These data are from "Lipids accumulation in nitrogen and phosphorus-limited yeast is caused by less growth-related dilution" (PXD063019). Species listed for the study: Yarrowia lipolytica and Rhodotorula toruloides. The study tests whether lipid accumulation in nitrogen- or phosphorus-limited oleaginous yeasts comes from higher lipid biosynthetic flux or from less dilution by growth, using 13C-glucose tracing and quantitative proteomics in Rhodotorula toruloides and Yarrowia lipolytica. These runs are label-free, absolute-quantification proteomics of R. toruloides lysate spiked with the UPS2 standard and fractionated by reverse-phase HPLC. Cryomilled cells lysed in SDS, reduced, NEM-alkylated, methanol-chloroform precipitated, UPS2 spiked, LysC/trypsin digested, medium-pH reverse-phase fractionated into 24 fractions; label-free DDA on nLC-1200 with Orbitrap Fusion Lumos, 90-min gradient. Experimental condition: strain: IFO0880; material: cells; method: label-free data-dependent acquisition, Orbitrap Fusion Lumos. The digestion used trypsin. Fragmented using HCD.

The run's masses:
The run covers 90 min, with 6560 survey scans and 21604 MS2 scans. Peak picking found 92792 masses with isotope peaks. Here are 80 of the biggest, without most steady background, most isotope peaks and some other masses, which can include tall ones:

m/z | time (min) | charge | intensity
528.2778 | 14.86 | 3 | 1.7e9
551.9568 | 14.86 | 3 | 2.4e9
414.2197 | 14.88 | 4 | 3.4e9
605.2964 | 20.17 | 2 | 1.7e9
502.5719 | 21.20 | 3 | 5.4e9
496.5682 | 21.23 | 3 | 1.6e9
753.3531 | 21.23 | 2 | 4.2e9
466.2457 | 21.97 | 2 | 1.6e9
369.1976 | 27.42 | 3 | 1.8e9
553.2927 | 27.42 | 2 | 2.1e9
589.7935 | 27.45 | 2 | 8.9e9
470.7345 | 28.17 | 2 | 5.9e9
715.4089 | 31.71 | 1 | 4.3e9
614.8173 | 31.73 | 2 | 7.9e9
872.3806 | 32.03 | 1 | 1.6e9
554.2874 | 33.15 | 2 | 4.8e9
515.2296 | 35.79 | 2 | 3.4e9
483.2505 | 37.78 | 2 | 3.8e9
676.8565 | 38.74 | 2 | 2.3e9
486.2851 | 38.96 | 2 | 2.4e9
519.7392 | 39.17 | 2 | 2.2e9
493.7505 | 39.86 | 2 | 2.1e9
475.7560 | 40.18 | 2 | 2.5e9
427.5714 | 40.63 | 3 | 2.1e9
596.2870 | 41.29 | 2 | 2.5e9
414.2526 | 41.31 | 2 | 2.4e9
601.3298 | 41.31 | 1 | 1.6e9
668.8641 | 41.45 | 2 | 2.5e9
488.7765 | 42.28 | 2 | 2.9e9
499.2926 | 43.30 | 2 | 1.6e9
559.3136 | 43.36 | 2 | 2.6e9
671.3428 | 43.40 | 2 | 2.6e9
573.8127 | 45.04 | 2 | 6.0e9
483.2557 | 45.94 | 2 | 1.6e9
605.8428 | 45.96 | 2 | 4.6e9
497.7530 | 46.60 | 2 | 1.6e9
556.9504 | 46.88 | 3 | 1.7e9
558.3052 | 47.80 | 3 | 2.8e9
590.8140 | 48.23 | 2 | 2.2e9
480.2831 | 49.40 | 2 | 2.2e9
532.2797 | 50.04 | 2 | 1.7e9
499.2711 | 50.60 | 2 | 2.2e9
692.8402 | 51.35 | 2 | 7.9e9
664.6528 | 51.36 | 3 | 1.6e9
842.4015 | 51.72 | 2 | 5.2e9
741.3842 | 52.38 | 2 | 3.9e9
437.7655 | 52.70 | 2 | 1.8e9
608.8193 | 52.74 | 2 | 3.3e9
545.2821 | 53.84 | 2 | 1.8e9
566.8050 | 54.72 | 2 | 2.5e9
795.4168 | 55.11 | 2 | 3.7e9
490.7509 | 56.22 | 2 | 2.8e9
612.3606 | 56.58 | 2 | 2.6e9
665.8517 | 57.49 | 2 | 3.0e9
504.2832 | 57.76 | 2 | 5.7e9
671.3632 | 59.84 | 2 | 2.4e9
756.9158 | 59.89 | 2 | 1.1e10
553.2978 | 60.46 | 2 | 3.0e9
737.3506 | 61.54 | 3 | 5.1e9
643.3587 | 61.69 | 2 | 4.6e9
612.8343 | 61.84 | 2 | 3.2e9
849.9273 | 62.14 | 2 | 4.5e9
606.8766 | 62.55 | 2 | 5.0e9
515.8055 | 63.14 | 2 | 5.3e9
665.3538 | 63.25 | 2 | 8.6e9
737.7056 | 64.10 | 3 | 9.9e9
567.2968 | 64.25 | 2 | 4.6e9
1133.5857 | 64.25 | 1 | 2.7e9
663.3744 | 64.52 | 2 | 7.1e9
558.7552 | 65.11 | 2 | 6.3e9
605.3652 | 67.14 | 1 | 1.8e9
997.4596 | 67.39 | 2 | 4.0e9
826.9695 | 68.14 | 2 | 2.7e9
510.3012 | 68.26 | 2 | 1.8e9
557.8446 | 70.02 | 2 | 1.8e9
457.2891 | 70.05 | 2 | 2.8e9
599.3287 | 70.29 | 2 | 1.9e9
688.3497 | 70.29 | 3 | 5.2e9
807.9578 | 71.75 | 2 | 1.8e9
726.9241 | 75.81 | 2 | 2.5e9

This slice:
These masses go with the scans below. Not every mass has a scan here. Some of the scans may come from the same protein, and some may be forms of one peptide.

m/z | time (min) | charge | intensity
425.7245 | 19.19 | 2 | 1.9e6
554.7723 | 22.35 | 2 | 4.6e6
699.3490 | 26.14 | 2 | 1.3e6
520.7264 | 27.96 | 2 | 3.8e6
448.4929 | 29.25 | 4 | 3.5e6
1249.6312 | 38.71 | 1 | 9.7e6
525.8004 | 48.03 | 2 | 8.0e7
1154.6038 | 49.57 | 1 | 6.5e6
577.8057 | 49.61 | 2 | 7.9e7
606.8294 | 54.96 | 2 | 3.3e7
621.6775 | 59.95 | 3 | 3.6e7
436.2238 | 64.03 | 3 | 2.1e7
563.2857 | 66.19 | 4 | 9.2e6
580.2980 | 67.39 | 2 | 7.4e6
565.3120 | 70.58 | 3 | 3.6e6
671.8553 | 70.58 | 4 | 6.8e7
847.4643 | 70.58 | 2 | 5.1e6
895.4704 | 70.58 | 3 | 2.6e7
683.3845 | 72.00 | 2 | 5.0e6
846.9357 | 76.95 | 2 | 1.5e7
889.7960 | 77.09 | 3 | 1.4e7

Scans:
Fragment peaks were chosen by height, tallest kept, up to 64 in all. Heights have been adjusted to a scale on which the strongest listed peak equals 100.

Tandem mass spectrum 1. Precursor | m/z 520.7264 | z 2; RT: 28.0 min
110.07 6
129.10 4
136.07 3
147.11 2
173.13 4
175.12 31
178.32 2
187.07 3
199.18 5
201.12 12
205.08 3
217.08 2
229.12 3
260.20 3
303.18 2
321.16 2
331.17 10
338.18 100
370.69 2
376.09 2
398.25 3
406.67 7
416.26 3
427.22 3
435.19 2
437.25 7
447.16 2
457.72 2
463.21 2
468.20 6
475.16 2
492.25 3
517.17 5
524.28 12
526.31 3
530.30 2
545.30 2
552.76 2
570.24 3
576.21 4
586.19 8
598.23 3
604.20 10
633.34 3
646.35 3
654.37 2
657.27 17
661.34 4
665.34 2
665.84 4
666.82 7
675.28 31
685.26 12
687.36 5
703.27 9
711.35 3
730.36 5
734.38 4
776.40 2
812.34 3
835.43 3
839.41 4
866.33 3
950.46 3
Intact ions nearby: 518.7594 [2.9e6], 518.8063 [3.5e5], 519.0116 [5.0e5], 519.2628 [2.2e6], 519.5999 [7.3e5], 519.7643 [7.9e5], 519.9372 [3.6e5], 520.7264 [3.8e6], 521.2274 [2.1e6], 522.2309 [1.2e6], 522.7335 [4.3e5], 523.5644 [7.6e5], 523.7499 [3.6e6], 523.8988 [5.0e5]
Explained peaks: y2 at 338.18; a6 at 675.28; y1 at 175.12; y4 at 524.28; a2 at 201.12; b6-H2O at 685.26; y5^2+ at 331.17; b5 at 604.20; b6 at 703.27; b5-H2O at 586.19; y6^2+ at 406.67; y3 at 437.25; immonium H at 110.07; b4 at 517.17; y5 at 661.34; a5 at 576.21; y6 at 812.34; b2 at 229.12; immonium Y at 136.07; b7 at 866.33; internal-C(+47.98)HSV at 475.16; y7^2+ at 463.21; y2-NH3 at 321.16; internal-C(+47.98)HS at 376.09
Top hit: DLC(+47.98)HSVYR, probability 0.90

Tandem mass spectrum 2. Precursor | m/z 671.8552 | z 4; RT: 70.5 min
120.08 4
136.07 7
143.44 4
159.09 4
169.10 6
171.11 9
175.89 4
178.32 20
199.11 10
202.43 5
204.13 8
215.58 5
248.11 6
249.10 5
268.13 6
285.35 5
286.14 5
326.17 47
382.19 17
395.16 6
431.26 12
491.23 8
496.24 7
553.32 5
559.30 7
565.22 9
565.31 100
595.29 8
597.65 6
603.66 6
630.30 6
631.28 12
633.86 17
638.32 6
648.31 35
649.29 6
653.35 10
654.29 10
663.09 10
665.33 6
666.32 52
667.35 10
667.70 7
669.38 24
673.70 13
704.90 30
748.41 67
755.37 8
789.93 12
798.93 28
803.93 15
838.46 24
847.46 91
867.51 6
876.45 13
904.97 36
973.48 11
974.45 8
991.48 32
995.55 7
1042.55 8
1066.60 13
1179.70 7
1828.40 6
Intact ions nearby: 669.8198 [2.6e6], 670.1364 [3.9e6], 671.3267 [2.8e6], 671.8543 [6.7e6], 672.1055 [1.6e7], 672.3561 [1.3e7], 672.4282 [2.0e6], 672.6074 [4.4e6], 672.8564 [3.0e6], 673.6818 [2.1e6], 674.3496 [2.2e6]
Explained peaks: y17^3+ at 565.31; y17^2+ at 847.46; y15^2+ at 748.41; b6 at 666.32; internal-PLD at 326.17; y18^2+ at 904.97; b6-H2O at 648.31; b9 at 991.48; y14^2+ at 704.90; y16^2+ at 798.93; y13^2+ at 669.38; y17-H2O^2+ at 838.46; y12^2+ at 633.86; b7^2+ at 382.19; y20^3+ at 673.70; y10 at 1066.60; b8 at 876.45; y16-H2O^2+ at 789.93; y4 at 431.26; b9-H2O at 973.48; p-H2O^4+ at 667.35; internal-PT at 199.11; internal-IG at 171.11; b9-NH3 at 974.45; b5 at 595.29; y2 at 204.13; b4-NH3 at 491.23; y11 at 1179.70; b9^2+ at 496.24; y9 at 995.55; y8 at 867.51; b3 at 395.16; b6-NH3 at 649.29; y18^3+ at 603.66; internal-AP at 169.10; b2-H2O at 248.11; b13-H2O^2+ at 665.33; a6 at 638.32; b12-NH3^2+ at 630.30; internal-PTS-H2O at 268.13; b2-NH3 at 249.10; internal-PTS at 286.14
Top hit: QHELSAPLDPTSAASLAQSHIVNIGK, probability 0.99

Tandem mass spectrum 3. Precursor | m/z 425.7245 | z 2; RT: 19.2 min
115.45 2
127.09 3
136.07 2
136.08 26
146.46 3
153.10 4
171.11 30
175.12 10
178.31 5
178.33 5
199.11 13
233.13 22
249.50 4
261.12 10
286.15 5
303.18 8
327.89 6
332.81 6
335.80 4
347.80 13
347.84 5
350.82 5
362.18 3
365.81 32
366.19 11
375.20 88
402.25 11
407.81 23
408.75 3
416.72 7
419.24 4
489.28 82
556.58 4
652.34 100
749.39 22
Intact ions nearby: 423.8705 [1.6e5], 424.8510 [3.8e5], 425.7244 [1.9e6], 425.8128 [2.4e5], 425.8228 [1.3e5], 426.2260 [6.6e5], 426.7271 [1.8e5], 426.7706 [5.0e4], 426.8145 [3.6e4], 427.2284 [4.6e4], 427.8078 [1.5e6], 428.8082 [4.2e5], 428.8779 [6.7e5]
Explained peaks: y5 at 652.34; y6^2+ at 375.20; y4 at 489.28; a2 at 171.11; immonium Y at 136.08; y6 at 749.39; internal-PY-CO at 233.13; b2 at 199.11; y3 at 402.25; y6-H2O^2+ at 366.19; y1 at 175.12; internal-PY at 261.12; y2 at 303.18; p-H2O^2+ at 416.72; y2-NH3 at 286.15; b3 at 362.18
Top hit: TPYSVQR, probability 0.95

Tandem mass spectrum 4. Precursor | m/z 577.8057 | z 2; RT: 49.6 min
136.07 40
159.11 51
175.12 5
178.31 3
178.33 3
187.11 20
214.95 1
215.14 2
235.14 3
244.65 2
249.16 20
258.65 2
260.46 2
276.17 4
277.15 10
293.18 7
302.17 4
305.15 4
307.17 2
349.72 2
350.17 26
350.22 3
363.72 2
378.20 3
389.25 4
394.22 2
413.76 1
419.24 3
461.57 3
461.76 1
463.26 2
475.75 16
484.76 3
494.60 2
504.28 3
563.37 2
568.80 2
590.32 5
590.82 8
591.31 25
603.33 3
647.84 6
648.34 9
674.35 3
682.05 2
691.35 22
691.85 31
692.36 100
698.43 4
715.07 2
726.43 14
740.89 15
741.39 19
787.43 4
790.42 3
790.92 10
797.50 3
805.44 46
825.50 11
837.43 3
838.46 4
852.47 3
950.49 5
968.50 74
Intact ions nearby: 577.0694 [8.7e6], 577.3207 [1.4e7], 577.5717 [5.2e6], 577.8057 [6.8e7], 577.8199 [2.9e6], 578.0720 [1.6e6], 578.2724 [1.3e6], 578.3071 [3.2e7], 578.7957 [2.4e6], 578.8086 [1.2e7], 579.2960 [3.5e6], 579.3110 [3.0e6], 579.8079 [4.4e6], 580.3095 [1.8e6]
Explained peaks: y6 at 692.36; y8 at 968.50; a2 at 159.11; y7 at 805.44; immonium Y at 136.07; b3 at 350.17; y5 at 591.31; internal-YL-CO at 249.16; b2 at 187.11; y8-H2O^2+ at 475.75; internal-YL at 277.15; y1 at 175.12; y8-H2O at 950.49; y3 at 389.25; y7-H2O at 787.43; internal-LTS at 302.17; y2 at 276.17; y4 at 504.28; y8^2+ at 484.76; internal-YLT at 378.20; y6-H2O at 674.35; y7-H2O^2+ at 394.22; internal-LT at 215.14; p-H2O^2+ at 568.80
Top hit: SVYLTSDLTR, probability 0.99
Probable co-eluting peptide: YVRPPIVVSDVSRPHPMTVR [z=4] - b3 at 419.24; y5 at 603.33; b6 at 726.43; b7 at 825.50

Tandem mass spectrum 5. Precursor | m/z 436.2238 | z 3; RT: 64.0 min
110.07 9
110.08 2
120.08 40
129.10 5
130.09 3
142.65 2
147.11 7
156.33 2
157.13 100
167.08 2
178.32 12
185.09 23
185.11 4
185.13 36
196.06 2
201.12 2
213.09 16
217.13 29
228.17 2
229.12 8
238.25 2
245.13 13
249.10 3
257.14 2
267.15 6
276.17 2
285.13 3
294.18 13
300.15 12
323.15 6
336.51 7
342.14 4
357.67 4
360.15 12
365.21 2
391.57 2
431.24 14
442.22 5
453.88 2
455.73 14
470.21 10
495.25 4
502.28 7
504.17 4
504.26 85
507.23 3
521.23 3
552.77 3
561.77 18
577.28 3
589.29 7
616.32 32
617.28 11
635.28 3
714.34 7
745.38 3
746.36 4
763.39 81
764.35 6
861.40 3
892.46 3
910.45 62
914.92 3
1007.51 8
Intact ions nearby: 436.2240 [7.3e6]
Explained peaks: a2 at 157.13; y8^2+ at 504.26; y6 at 763.39; y7 at 910.45; immonium F at 120.08; b2 at 185.13; y5 at 616.32; internal-PF-CO at 217.13; internal-DP-CO at 185.09; y9^2+ at 561.77; internal-DP at 213.09; y7^2+ at 455.73; y3 at 431.24; y2 at 294.18; internal-PF at 245.13; b3 at 300.15; internal-DPF at 360.15; internal-FNAH at 470.21; immonium H at 110.07; y8 at 1007.51; internal-LD at 229.12; y4 at 502.28; y1 at 147.11; y8^3+ at 336.51; internal-PFFNAH at 714.34; internal-NAH at 323.15; y1-H2O at 129.10; y6-NH3 at 746.36; y1-NH3 at 130.09; y9-H2O^2+ at 552.77; internal-HF at 285.13; internal-DPFF at 507.23; y2-H2O at 276.17; internal-HF-CO at 257.14; internal-LD-CO at 201.12
Top hit: ALDPFFNAHFK, probability 0.99

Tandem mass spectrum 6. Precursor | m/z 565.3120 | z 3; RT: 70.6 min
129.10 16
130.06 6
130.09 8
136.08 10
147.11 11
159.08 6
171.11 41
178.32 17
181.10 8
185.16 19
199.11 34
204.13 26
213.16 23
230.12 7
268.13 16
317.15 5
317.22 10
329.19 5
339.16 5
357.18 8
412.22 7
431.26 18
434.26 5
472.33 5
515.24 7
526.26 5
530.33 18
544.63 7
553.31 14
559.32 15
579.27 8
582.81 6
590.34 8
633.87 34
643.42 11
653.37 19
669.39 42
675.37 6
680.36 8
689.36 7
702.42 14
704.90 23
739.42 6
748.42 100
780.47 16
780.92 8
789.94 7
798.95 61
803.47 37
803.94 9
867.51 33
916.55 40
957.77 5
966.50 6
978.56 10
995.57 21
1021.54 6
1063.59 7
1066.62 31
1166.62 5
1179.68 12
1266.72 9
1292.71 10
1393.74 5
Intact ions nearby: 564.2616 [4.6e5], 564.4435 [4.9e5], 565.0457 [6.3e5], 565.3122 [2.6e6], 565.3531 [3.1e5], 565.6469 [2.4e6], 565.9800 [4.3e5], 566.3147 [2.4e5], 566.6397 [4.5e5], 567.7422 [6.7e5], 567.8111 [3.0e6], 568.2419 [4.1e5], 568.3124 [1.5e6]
Relative to scan 2, this peptide measures about 990.48 Da lighter. The two peak together, so the shorter may have broken off the longer in the ion source. Recurring here: scan 2's y8, y10, y11, y12^2+, y13^2+, y14^2+, y15^2+ and y16^2+.
Explained peaks: y15^2+ at 748.42; y16^2+ at 798.95; y13^2+ at 669.39; a2 at 171.11; y12^2+ at 633.87; b2 at 199.11; y8 at 867.51; y10 at 1066.62; y2 at 204.13; y14^2+ at 704.90; internal-IV at 213.16; y9 at 995.57; internal-IV-CO at 185.16; y5 at 530.33; y4 at 431.26; b3-H2O at 268.13; y7 at 780.47; y1-H2O at 129.10; p-H2O^3+ at 559.32; y11 at 1179.68; y1 at 147.11; y6 at 643.42; y3 at 317.22; y12 at 1266.72; b14-H2O^2+ at 680.36; b4 at 357.18; b2-H2O at 181.10; y11^2+ at 590.34; y1-NH3 at 130.09; y16-H2O^2+ at 789.94; b6 at 515.24; b14^2+ at 689.36; internal-SAA at 230.12; y15-H2O^2+ at 739.42; b12^2+ at 582.81; internal-SA at 159.08; b11^2+ at 526.26; internal-SAAS at 317.15; b4-H2O at 339.16; y8^2+ at 434.26
Top hit: PTSAASLAQSHIVNIGK, probability 0.99

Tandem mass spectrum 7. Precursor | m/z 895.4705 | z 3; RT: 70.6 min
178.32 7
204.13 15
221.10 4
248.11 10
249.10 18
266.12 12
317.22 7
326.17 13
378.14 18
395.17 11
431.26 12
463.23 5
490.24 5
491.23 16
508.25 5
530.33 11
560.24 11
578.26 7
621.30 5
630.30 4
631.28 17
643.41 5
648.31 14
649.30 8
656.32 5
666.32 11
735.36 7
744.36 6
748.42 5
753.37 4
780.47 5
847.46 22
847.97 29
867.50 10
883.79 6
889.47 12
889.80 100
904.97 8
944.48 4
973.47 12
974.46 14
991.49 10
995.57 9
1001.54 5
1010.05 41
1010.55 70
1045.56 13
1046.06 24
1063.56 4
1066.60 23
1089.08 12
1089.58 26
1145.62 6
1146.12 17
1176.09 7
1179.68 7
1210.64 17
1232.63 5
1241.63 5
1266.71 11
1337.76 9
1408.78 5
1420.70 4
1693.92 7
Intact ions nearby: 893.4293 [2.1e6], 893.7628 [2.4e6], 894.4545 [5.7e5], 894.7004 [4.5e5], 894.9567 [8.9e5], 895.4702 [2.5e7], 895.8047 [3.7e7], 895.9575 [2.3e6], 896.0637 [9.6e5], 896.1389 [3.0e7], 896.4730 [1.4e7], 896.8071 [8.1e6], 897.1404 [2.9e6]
The same neutral mass as scan 2, in a different charge state and at about the same time. Recurring here: that scan's y4, y8, y9, y10, y11, y15^2+, y17^2+ and y18^2+.
Explained peaks: p-NH3^3+ at 889.80; y20^2+ M+1 at 1010.55; y20^2+ at 1010.05; y17^2+ M+1 at 847.97; y22^2+ M+1 at 1089.58; y21^2+ M+1 at 1046.06; y10 at 1066.60; y17^2+ at 847.46; b2-NH3 at 249.10; b3-NH3 at 378.14; b4-NH3 at 491.23; y2 at 204.13; b9-NH3 at 974.46; b6-H2O at 648.31; y21^2+ at 1045.56; internal-PLD at 326.17; y4 at 431.26; b2 at 266.12; y22^2+ at 1089.08; p-H2O^3+ at 889.47; b9-H2O at 973.47; y12 at 1266.71; b3 at 395.17; b6 at 666.32; y5 at 530.33; b9 at 991.49; b2-H2O at 248.11; y8 at 867.50; y9 at 995.57; y13 at 1337.76; b6-NH3 at 649.30; y18^2+ at 904.97; y11 at 1179.68; b5-NH3 at 578.26; y3 at 317.22; b23-NH3^2+ at 1176.09; y17 at 1693.92; y23^2+ at 1145.62; b15-H2O^2+ at 744.36; b4-H2O at 490.24; b24-NH3^2+ at 1232.63; y6 at 643.41; y14 at 1408.78; y7 at 780.47; b4 at 508.25; y15^2+ at 748.42; y20-NH3^2+ at 1001.54; b12-NH3^2+ at 630.30; b15^2+ at 753.37
Top hit: QHELSAPLDPTSAASLAQSHIVNIGK, probability 0.99

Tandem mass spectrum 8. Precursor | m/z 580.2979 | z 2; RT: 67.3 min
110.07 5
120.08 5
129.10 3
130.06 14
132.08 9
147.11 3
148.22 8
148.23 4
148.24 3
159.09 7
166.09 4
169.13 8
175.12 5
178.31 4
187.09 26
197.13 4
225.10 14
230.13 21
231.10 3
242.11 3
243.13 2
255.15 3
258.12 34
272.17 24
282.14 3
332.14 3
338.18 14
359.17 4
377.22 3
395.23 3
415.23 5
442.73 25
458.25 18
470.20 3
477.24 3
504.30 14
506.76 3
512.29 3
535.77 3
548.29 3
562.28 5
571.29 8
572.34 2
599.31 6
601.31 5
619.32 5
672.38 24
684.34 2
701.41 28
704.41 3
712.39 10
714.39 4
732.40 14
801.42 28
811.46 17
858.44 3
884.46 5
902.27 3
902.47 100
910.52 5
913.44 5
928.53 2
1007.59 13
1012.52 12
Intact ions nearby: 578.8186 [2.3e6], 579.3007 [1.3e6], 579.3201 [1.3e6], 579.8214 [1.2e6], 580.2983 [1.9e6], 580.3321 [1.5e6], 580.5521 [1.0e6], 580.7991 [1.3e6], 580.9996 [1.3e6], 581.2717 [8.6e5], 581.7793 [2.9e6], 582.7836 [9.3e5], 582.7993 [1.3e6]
Explained peaks: y7 at 902.47; b2 at 258.12; y6 at 801.42; y7-H2O^2+ at 442.73; y5 at 672.38; y2 at 272.17; a2 at 230.13; y3 at 458.25; p-H2O^2+ at 571.29; immonium W at 159.09; y1 at 175.12; y7-H2O at 884.46; b3 at 359.17; y8-H2O^2+ at 535.77; y2-NH3 at 255.15; b4-H2O at 470.20; internal-TE at 231.10; internal-TET at 332.14; b6-H2O at 684.34
Top hit: AWTETLWPR, probability 0.99
Probable co-eluting peptide: SHLPPSLPVVLSHLDK [z=3] - y1 at 147.11; b2 at 225.10; b3 at 338.18; y5 at 599.31; b6 at 619.32; b7 at 732.40; y7 at 811.46; b9 at 928.53; y9 at 1007.59

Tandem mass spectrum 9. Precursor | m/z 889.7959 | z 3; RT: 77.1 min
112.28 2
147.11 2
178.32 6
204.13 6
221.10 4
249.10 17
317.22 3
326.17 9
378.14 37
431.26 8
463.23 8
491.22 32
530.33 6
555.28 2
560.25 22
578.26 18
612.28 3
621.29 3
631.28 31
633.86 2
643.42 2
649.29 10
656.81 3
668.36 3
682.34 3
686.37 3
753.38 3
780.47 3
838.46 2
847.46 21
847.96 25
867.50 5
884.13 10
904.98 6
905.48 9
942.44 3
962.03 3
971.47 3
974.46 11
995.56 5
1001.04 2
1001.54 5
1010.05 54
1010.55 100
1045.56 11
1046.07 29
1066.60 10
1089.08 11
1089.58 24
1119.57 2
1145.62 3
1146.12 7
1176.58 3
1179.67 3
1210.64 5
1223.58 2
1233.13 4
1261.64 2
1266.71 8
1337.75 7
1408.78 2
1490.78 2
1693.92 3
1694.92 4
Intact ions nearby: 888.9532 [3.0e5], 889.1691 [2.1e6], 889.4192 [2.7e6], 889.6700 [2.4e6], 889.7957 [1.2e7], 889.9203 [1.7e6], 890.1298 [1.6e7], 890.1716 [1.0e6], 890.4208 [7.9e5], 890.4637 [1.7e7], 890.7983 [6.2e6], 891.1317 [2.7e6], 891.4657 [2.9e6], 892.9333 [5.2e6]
Compared with scan 7, the neutral mass is about 17.02 Da lighter. Shared peaks include scan 7's y14, y17, y17^2+, y18^2+, y20^2+, y21^2+, y22^2+ and y23^2+. Moved by the same mass: that scan's b2 to 249.10, b3 to 378.14, b4 to 491.22, b6 to 649.29, b9 to 974.46.
Explained peaks: y20^2+ M+1 at 1010.55; y20^2+ at 1010.05; b3 at 378.14; b4 at 491.22; b6-H2O at 631.28; y17^2+ M+1 at 847.96; y22^2+ M+1 at 1089.58; b5-H2O at 560.25; y17^2+ at 847.46; b5 at 578.26; b2 at 249.10; y22^2+ at 1089.08; b9 at 974.46; y21^2+ at 1045.56; b6 at 649.29; y10 at 1066.60; p-NH3^3+ at 884.13; internal-PLD at 326.17; y18^2+ M+1 at 905.48; a4 at 463.23; y12 at 1266.71; y4 at 431.26; y23^2+ M+1 at 1146.12; y13 at 1337.75; y2 at 204.13; y5 at 530.33; y18^2+ at 904.98; y8 at 867.50; y9 at 995.56; y20-NH3^2+ at 1001.54; y17 M+1 at 1694.92; a2 at 221.10; b13-H2O^2+ at 656.81; y3 at 317.22; b12-H2O^2+ at 621.29; y17 at 1693.92; y23^2+ at 1145.62; y11 at 1179.67; y7 at 780.47; y6 at 643.42; y1 at 147.11; y17-H2O^2+ at 838.46; y12^2+ at 633.86; y20-H2O^2+ at 1001.04; y14 at 1408.78
Top hit: (-17.03)-QHELSAPLDPTSAASLAQSHIVNIGK, probability 0.99

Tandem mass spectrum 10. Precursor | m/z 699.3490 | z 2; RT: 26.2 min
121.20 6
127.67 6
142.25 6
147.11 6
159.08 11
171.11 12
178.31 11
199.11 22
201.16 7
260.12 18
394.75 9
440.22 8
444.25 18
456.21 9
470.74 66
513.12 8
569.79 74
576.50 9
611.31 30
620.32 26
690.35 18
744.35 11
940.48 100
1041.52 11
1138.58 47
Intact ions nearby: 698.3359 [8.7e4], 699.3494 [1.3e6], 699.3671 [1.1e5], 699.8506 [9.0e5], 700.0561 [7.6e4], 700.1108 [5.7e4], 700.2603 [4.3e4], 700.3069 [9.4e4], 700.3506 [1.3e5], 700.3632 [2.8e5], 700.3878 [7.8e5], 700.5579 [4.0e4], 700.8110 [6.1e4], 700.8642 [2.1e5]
Explained peaks: y9 at 940.48; y11^2+ at 569.79; y9^2+ at 470.74; y11 at 1138.58; y6-H2O at 611.31; y12^2+ at 620.32; internal-TP at 199.11; p-H2O^2+ at 690.35; b3 at 260.12; y4 at 444.25; internal-TP-CO at 171.11; y10 at 1041.52; y7 at 744.35; b2 at 159.08; y1 at 147.11
Top hit: SATPTPVDGQPEAK, probability 0.98

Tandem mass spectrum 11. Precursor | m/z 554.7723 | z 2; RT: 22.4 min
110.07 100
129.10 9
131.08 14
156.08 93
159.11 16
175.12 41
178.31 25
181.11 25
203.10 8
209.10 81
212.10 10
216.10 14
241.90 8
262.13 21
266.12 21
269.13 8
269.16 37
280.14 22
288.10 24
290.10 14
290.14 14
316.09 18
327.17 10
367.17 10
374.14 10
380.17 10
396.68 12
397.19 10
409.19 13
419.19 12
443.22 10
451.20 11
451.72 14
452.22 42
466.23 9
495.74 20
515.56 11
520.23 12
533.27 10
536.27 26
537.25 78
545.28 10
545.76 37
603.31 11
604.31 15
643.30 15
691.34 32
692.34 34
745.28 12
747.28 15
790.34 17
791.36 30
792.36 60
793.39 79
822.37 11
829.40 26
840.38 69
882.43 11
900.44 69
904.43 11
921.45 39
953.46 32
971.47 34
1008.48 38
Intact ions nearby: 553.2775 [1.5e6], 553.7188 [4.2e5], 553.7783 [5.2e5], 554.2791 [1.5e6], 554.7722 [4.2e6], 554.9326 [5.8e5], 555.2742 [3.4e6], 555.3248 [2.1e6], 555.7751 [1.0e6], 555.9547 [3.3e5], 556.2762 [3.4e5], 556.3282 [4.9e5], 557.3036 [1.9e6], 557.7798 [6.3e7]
Explained peaks: immonium H at 110.07; y1 at 156.08; b2 at 209.10; y9 at 900.44; b9 at 840.38; y2 at 269.16; p-H2O^2+ at 545.76; y10 at 971.47; b10 at 953.46; y8 at 829.40; a2 at 181.11; b3 at 280.14; b3-H2O at 262.13; y6 at 643.30; y9-H2O at 882.43; b9-H2O at 822.37; b4 at 367.17; b5 at 466.23
Top hit: HAASVSTADLH, probability 0.99

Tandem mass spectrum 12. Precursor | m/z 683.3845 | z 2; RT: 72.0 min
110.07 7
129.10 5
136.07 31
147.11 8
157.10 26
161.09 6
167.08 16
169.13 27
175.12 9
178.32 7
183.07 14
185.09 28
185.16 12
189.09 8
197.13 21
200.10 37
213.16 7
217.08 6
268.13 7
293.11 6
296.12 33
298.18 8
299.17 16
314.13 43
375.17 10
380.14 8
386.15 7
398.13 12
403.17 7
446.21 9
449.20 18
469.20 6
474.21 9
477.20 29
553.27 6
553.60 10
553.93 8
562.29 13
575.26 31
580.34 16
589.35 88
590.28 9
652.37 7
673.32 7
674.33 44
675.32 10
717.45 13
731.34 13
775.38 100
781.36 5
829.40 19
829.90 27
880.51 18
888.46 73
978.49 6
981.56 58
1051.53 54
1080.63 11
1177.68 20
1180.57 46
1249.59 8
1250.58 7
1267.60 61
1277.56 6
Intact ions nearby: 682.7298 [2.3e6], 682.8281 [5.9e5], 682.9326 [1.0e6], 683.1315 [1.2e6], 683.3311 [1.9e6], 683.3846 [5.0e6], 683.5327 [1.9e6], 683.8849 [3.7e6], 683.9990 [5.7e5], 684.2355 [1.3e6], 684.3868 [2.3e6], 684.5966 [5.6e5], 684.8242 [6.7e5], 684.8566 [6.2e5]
Explained peaks: y11^2+ at 589.35; y9 at 981.56; immonium Y at 136.07; y11 at 1177.68; y8 at 880.51; y11-H2O^2+ at 580.34; y7 at 717.45; y10 at 1080.63; internal-PVT at 298.18; y1 at 147.11; b2 at 189.09; b3-H2O at 268.13; a2 at 161.09; y1-H2O at 129.10
Top hit: TSPVTYSIASLVK, probability 0.95

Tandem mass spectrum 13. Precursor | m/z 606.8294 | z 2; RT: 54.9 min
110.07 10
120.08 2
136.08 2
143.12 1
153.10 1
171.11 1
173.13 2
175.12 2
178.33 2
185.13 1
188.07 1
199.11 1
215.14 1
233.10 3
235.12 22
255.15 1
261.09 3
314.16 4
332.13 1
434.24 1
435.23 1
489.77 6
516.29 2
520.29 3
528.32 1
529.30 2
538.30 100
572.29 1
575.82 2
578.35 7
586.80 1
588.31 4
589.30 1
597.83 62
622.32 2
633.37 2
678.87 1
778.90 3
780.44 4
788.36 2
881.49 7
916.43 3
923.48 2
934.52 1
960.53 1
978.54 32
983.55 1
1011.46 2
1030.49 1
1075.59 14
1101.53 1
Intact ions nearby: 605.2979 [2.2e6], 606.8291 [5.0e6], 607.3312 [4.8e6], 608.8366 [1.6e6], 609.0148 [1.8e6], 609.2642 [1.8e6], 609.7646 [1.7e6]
Explained peaks: y9^2+ at 538.30; p-H2O^2+ at 597.83; y8 at 978.54; b2 at 235.12; y9 at 1075.59; immonium H at 110.07; y7 at 881.49; y8^2+ at 489.77; y6 at 780.44; b3-H2O at 314.16; y4 at 520.29; y1 at 175.12; y5 at 633.37; y9-H2O^2+ at 529.30; b8-H2O at 923.48; immonium F at 120.08; internal-PT at 199.11; internal-PT-CO at 171.11; y2-NH3 at 255.15; y8-H2O at 960.53
Top hit: HPPTFIFTPR, probability 0.99

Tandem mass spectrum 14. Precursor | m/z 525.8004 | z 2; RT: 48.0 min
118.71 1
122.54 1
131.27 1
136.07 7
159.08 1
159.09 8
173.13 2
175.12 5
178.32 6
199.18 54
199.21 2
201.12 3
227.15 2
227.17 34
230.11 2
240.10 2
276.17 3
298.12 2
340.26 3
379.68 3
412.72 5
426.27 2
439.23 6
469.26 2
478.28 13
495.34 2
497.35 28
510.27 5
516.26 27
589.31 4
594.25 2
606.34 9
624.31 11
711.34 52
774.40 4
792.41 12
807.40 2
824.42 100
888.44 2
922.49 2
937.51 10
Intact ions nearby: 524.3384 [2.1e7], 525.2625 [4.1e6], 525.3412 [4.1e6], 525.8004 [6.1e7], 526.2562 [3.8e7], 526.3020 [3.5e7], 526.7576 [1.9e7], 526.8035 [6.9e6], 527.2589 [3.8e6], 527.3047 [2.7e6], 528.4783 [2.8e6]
Explained peaks: y7 at 824.42; a2 at 199.18; y6 at 711.34; b2 at 227.17; y5 at 624.31; y8 at 937.51; immonium Y at 136.07; y3 at 439.23; y4 at 510.27; y7^2+ at 412.72; y1 at 175.12; b3 at 340.26; internal-LS at 201.12; y2 at 276.17; y7-NH3 at 807.40; y8^2+ at 469.26; internal-LS-CO at 173.13
Top hit: LLLSNAYTR, probability 0.99

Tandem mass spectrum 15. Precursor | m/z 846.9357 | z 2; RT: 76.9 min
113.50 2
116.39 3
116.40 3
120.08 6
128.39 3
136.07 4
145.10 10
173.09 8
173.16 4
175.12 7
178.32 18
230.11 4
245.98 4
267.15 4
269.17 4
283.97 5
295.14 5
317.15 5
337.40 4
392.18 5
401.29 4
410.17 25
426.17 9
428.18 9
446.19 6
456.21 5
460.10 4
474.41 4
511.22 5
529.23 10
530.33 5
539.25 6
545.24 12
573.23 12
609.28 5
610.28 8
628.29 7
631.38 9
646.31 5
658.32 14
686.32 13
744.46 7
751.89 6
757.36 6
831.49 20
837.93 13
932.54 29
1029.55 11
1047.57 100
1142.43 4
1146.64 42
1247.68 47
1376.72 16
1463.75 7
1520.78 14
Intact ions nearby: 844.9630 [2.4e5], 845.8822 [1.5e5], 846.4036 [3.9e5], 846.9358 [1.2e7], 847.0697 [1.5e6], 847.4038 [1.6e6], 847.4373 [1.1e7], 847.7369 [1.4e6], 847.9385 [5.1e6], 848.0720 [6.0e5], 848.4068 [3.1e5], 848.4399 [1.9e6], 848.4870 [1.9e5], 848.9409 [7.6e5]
Explained peaks: y9 at 1047.57; y11 at 1247.68; y10 at 1146.64; y8 at 932.54; y7 at 831.49; y12 at 1376.72; y14 at 1520.78; p-H2O^2+ at 837.93; y9-H2O at 1029.55; b6-H2O at 529.23; a2 at 145.10; b5-H2O at 428.18; y5 at 631.38; b2 at 173.09; b7-H2O at 628.29; y1 at 175.12; y13 at 1463.75; y6 at 744.46; b5 at 446.19; y14-H2O^2+ at 751.89; b7 at 646.31; b4 at 317.15; y4 at 530.33; y3 at 401.29; b3 at 230.11
Top hit: TAGSETVDTSLTELLR, probability 0.99

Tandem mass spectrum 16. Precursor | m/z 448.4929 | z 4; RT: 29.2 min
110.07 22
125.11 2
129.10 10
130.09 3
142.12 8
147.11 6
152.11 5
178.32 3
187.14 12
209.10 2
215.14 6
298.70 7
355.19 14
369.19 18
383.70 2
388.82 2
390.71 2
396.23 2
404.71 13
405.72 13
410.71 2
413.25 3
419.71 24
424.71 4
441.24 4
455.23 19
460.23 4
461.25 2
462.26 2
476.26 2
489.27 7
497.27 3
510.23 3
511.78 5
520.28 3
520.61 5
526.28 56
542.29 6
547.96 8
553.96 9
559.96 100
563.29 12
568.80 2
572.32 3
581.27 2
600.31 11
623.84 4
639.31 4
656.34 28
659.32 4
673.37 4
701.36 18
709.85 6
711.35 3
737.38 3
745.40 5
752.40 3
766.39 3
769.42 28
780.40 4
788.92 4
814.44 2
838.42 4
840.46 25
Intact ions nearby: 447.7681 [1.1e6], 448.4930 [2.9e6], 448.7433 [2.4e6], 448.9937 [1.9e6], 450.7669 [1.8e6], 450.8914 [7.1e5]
Explained peaks: y15^3+ at 559.96; y14^3+ at 526.28; y6 at 769.42; y5 at 656.34; y7 at 840.46; immonium H at 110.07; a2 at 187.14; y1-H2O at 129.10; y8^2+ at 489.27; y4 at 542.29; b2 at 215.14; y1 at 147.11; b10^2+ at 511.78; y13^2+ at 745.40; y5-NH3 at 639.31; y11^2+ at 623.84; y14^2+ at 788.92; y14-NH3^2+ at 780.40; b14^2+ at 766.39; internal-LNEH(+15.99) at 510.23; y1-NH3 at 130.09; y6-NH3 at 752.40; y13^3+ at 497.27; y3 at 413.25; internal-AH at 209.10; y3-NH3 at 396.23; b8 at 814.44; b9^2+ at 476.26
Top hit: LTSSRPTAHALNEH(+15.99)IK, probability 0.90

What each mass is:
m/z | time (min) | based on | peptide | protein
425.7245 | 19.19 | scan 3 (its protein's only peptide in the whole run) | TPYSVQR | RNA binding protein (A0A2T0AEX6) (rests on one peptide)
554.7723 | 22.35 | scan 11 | HAASVSTADLH | U3 small nucleolar RNA-associated protein 10 (A0A0K3CT51)
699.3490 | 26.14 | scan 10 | SATPTPVDGQPEAK | BY PROTMAP: gi|647394435|emb|CDR35664.1| RHTO0S01e04368g1_1 [Rhodosporidium toruloides] (A0A0K3CQJ6)
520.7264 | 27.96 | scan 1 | DLC(+47.98)HSVYR | U3 small nucleolar RNA-associated protein 10 (A0A0K3CT51)
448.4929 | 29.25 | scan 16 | LTSSRPTAHALNEH(+15.99)IK | BY PROTMAP: gi|647394435|emb|CDR35664.1| RHTO0S01e04368g1_1 [Rhodosporidium toruloides] (A0A0K3CQJ6)
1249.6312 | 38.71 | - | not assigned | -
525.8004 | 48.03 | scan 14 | LLLSNAYTR | BY PROTMAP: gi|647394435|emb|CDR35664.1| RHTO0S01e04368g1_1 [Rhodosporidium toruloides] (A0A0K3CQJ6)
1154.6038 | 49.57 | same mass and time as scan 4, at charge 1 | SVYLTSDLTR | BY PROTMAP: gi|647394435|emb|CDR35664.1| RHTO0S01e04368g1_1 [Rhodosporidium toruloides] (A0A0K3CQJ6)
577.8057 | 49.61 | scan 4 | SVYLTSDLTR | BY PROTMAP: gi|647394435|emb|CDR35664.1| RHTO0S01e04368g1_1 [Rhodosporidium toruloides] (A0A0K3CQJ6)
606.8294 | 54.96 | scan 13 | HPPTFIFTPR | U3 small nucleolar RNA-associated protein 10 (A0A0K3CT51)
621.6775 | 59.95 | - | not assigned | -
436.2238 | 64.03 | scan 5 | ALDPFFNAHFK | U3 small nucleolar RNA-associated protein 10 (A0A0K3CT51)
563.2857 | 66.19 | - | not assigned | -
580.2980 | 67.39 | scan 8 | AWTETLWPR | BY PROTMAP: gi|647394435|emb|CDR35664.1| RHTO0S01e04368g1_1 [Rhodosporidium toruloides] (A0A0K3CQJ6)
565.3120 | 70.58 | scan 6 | PTSAASLAQSHIVNIGK | F-actin-capping protein subunit beta (A0A0K3CI44)
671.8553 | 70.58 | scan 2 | QHELSAPLDPTSAASLAQSHIVNIGK | F-actin-capping protein subunit beta (A0A0K3CI44)
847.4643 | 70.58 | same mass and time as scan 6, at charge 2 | PTSAASLAQSHIVNIGK | F-actin-capping protein subunit beta (A0A0K3CI44)
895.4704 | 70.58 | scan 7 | QHELSAPLDPTSAASLAQSHIVNIGK | F-actin-capping protein subunit beta (A0A0K3CI44)
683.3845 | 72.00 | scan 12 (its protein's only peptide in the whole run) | TSPVTYSIASLVK | BY PROTMAP: gi|342319964|gb|EGU11909.1| Sly41p [Rhodotorula glutinis ATCC 204091] (A0A0K3CIZ3) (rests on one peptide)
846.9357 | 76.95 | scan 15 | TAGSETVDTSLTELLR | U3 small nucleolar RNA-associated protein 10 (A0A0K3CT51)
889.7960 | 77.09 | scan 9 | (-17.03)-QHELSAPLDPTSAASLAQSHIVNIGK | F-actin-capping protein subunit beta (A0A0K3CI44)

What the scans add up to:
- Scans 1, 5, 11, 13 and 15: 5 peptides of U3 small nucleolar RNA-associated protein 10 (FGENESH: predicted gene_13.77, A0A0K3CT51). These scans cover residues 28-48, 60-70, 815-822 and 1523-1538 of its 2114 residues.
- Scans 2, 6, 7 and 9: 2 peptides of F-actin-capping protein subunit beta (FGENESH: predicted gene_10.7, A0A0K3CI44). These scans cover residues 207-232 of its 290 residues.
- Scans 4, 8, 10, 14 and 16: 5 peptides of BY PROTMAP: gi|647394435|emb|CDR35664.1| RHTO0S01e04368g1_1 [Rhodosporidium toruloides] (FGENESH: predicted gene_10.164, A0A0K3CQJ6). These scans cover residues 68-83, 461-469, 531-544, 622-631 and 633-641 of its 839 residues.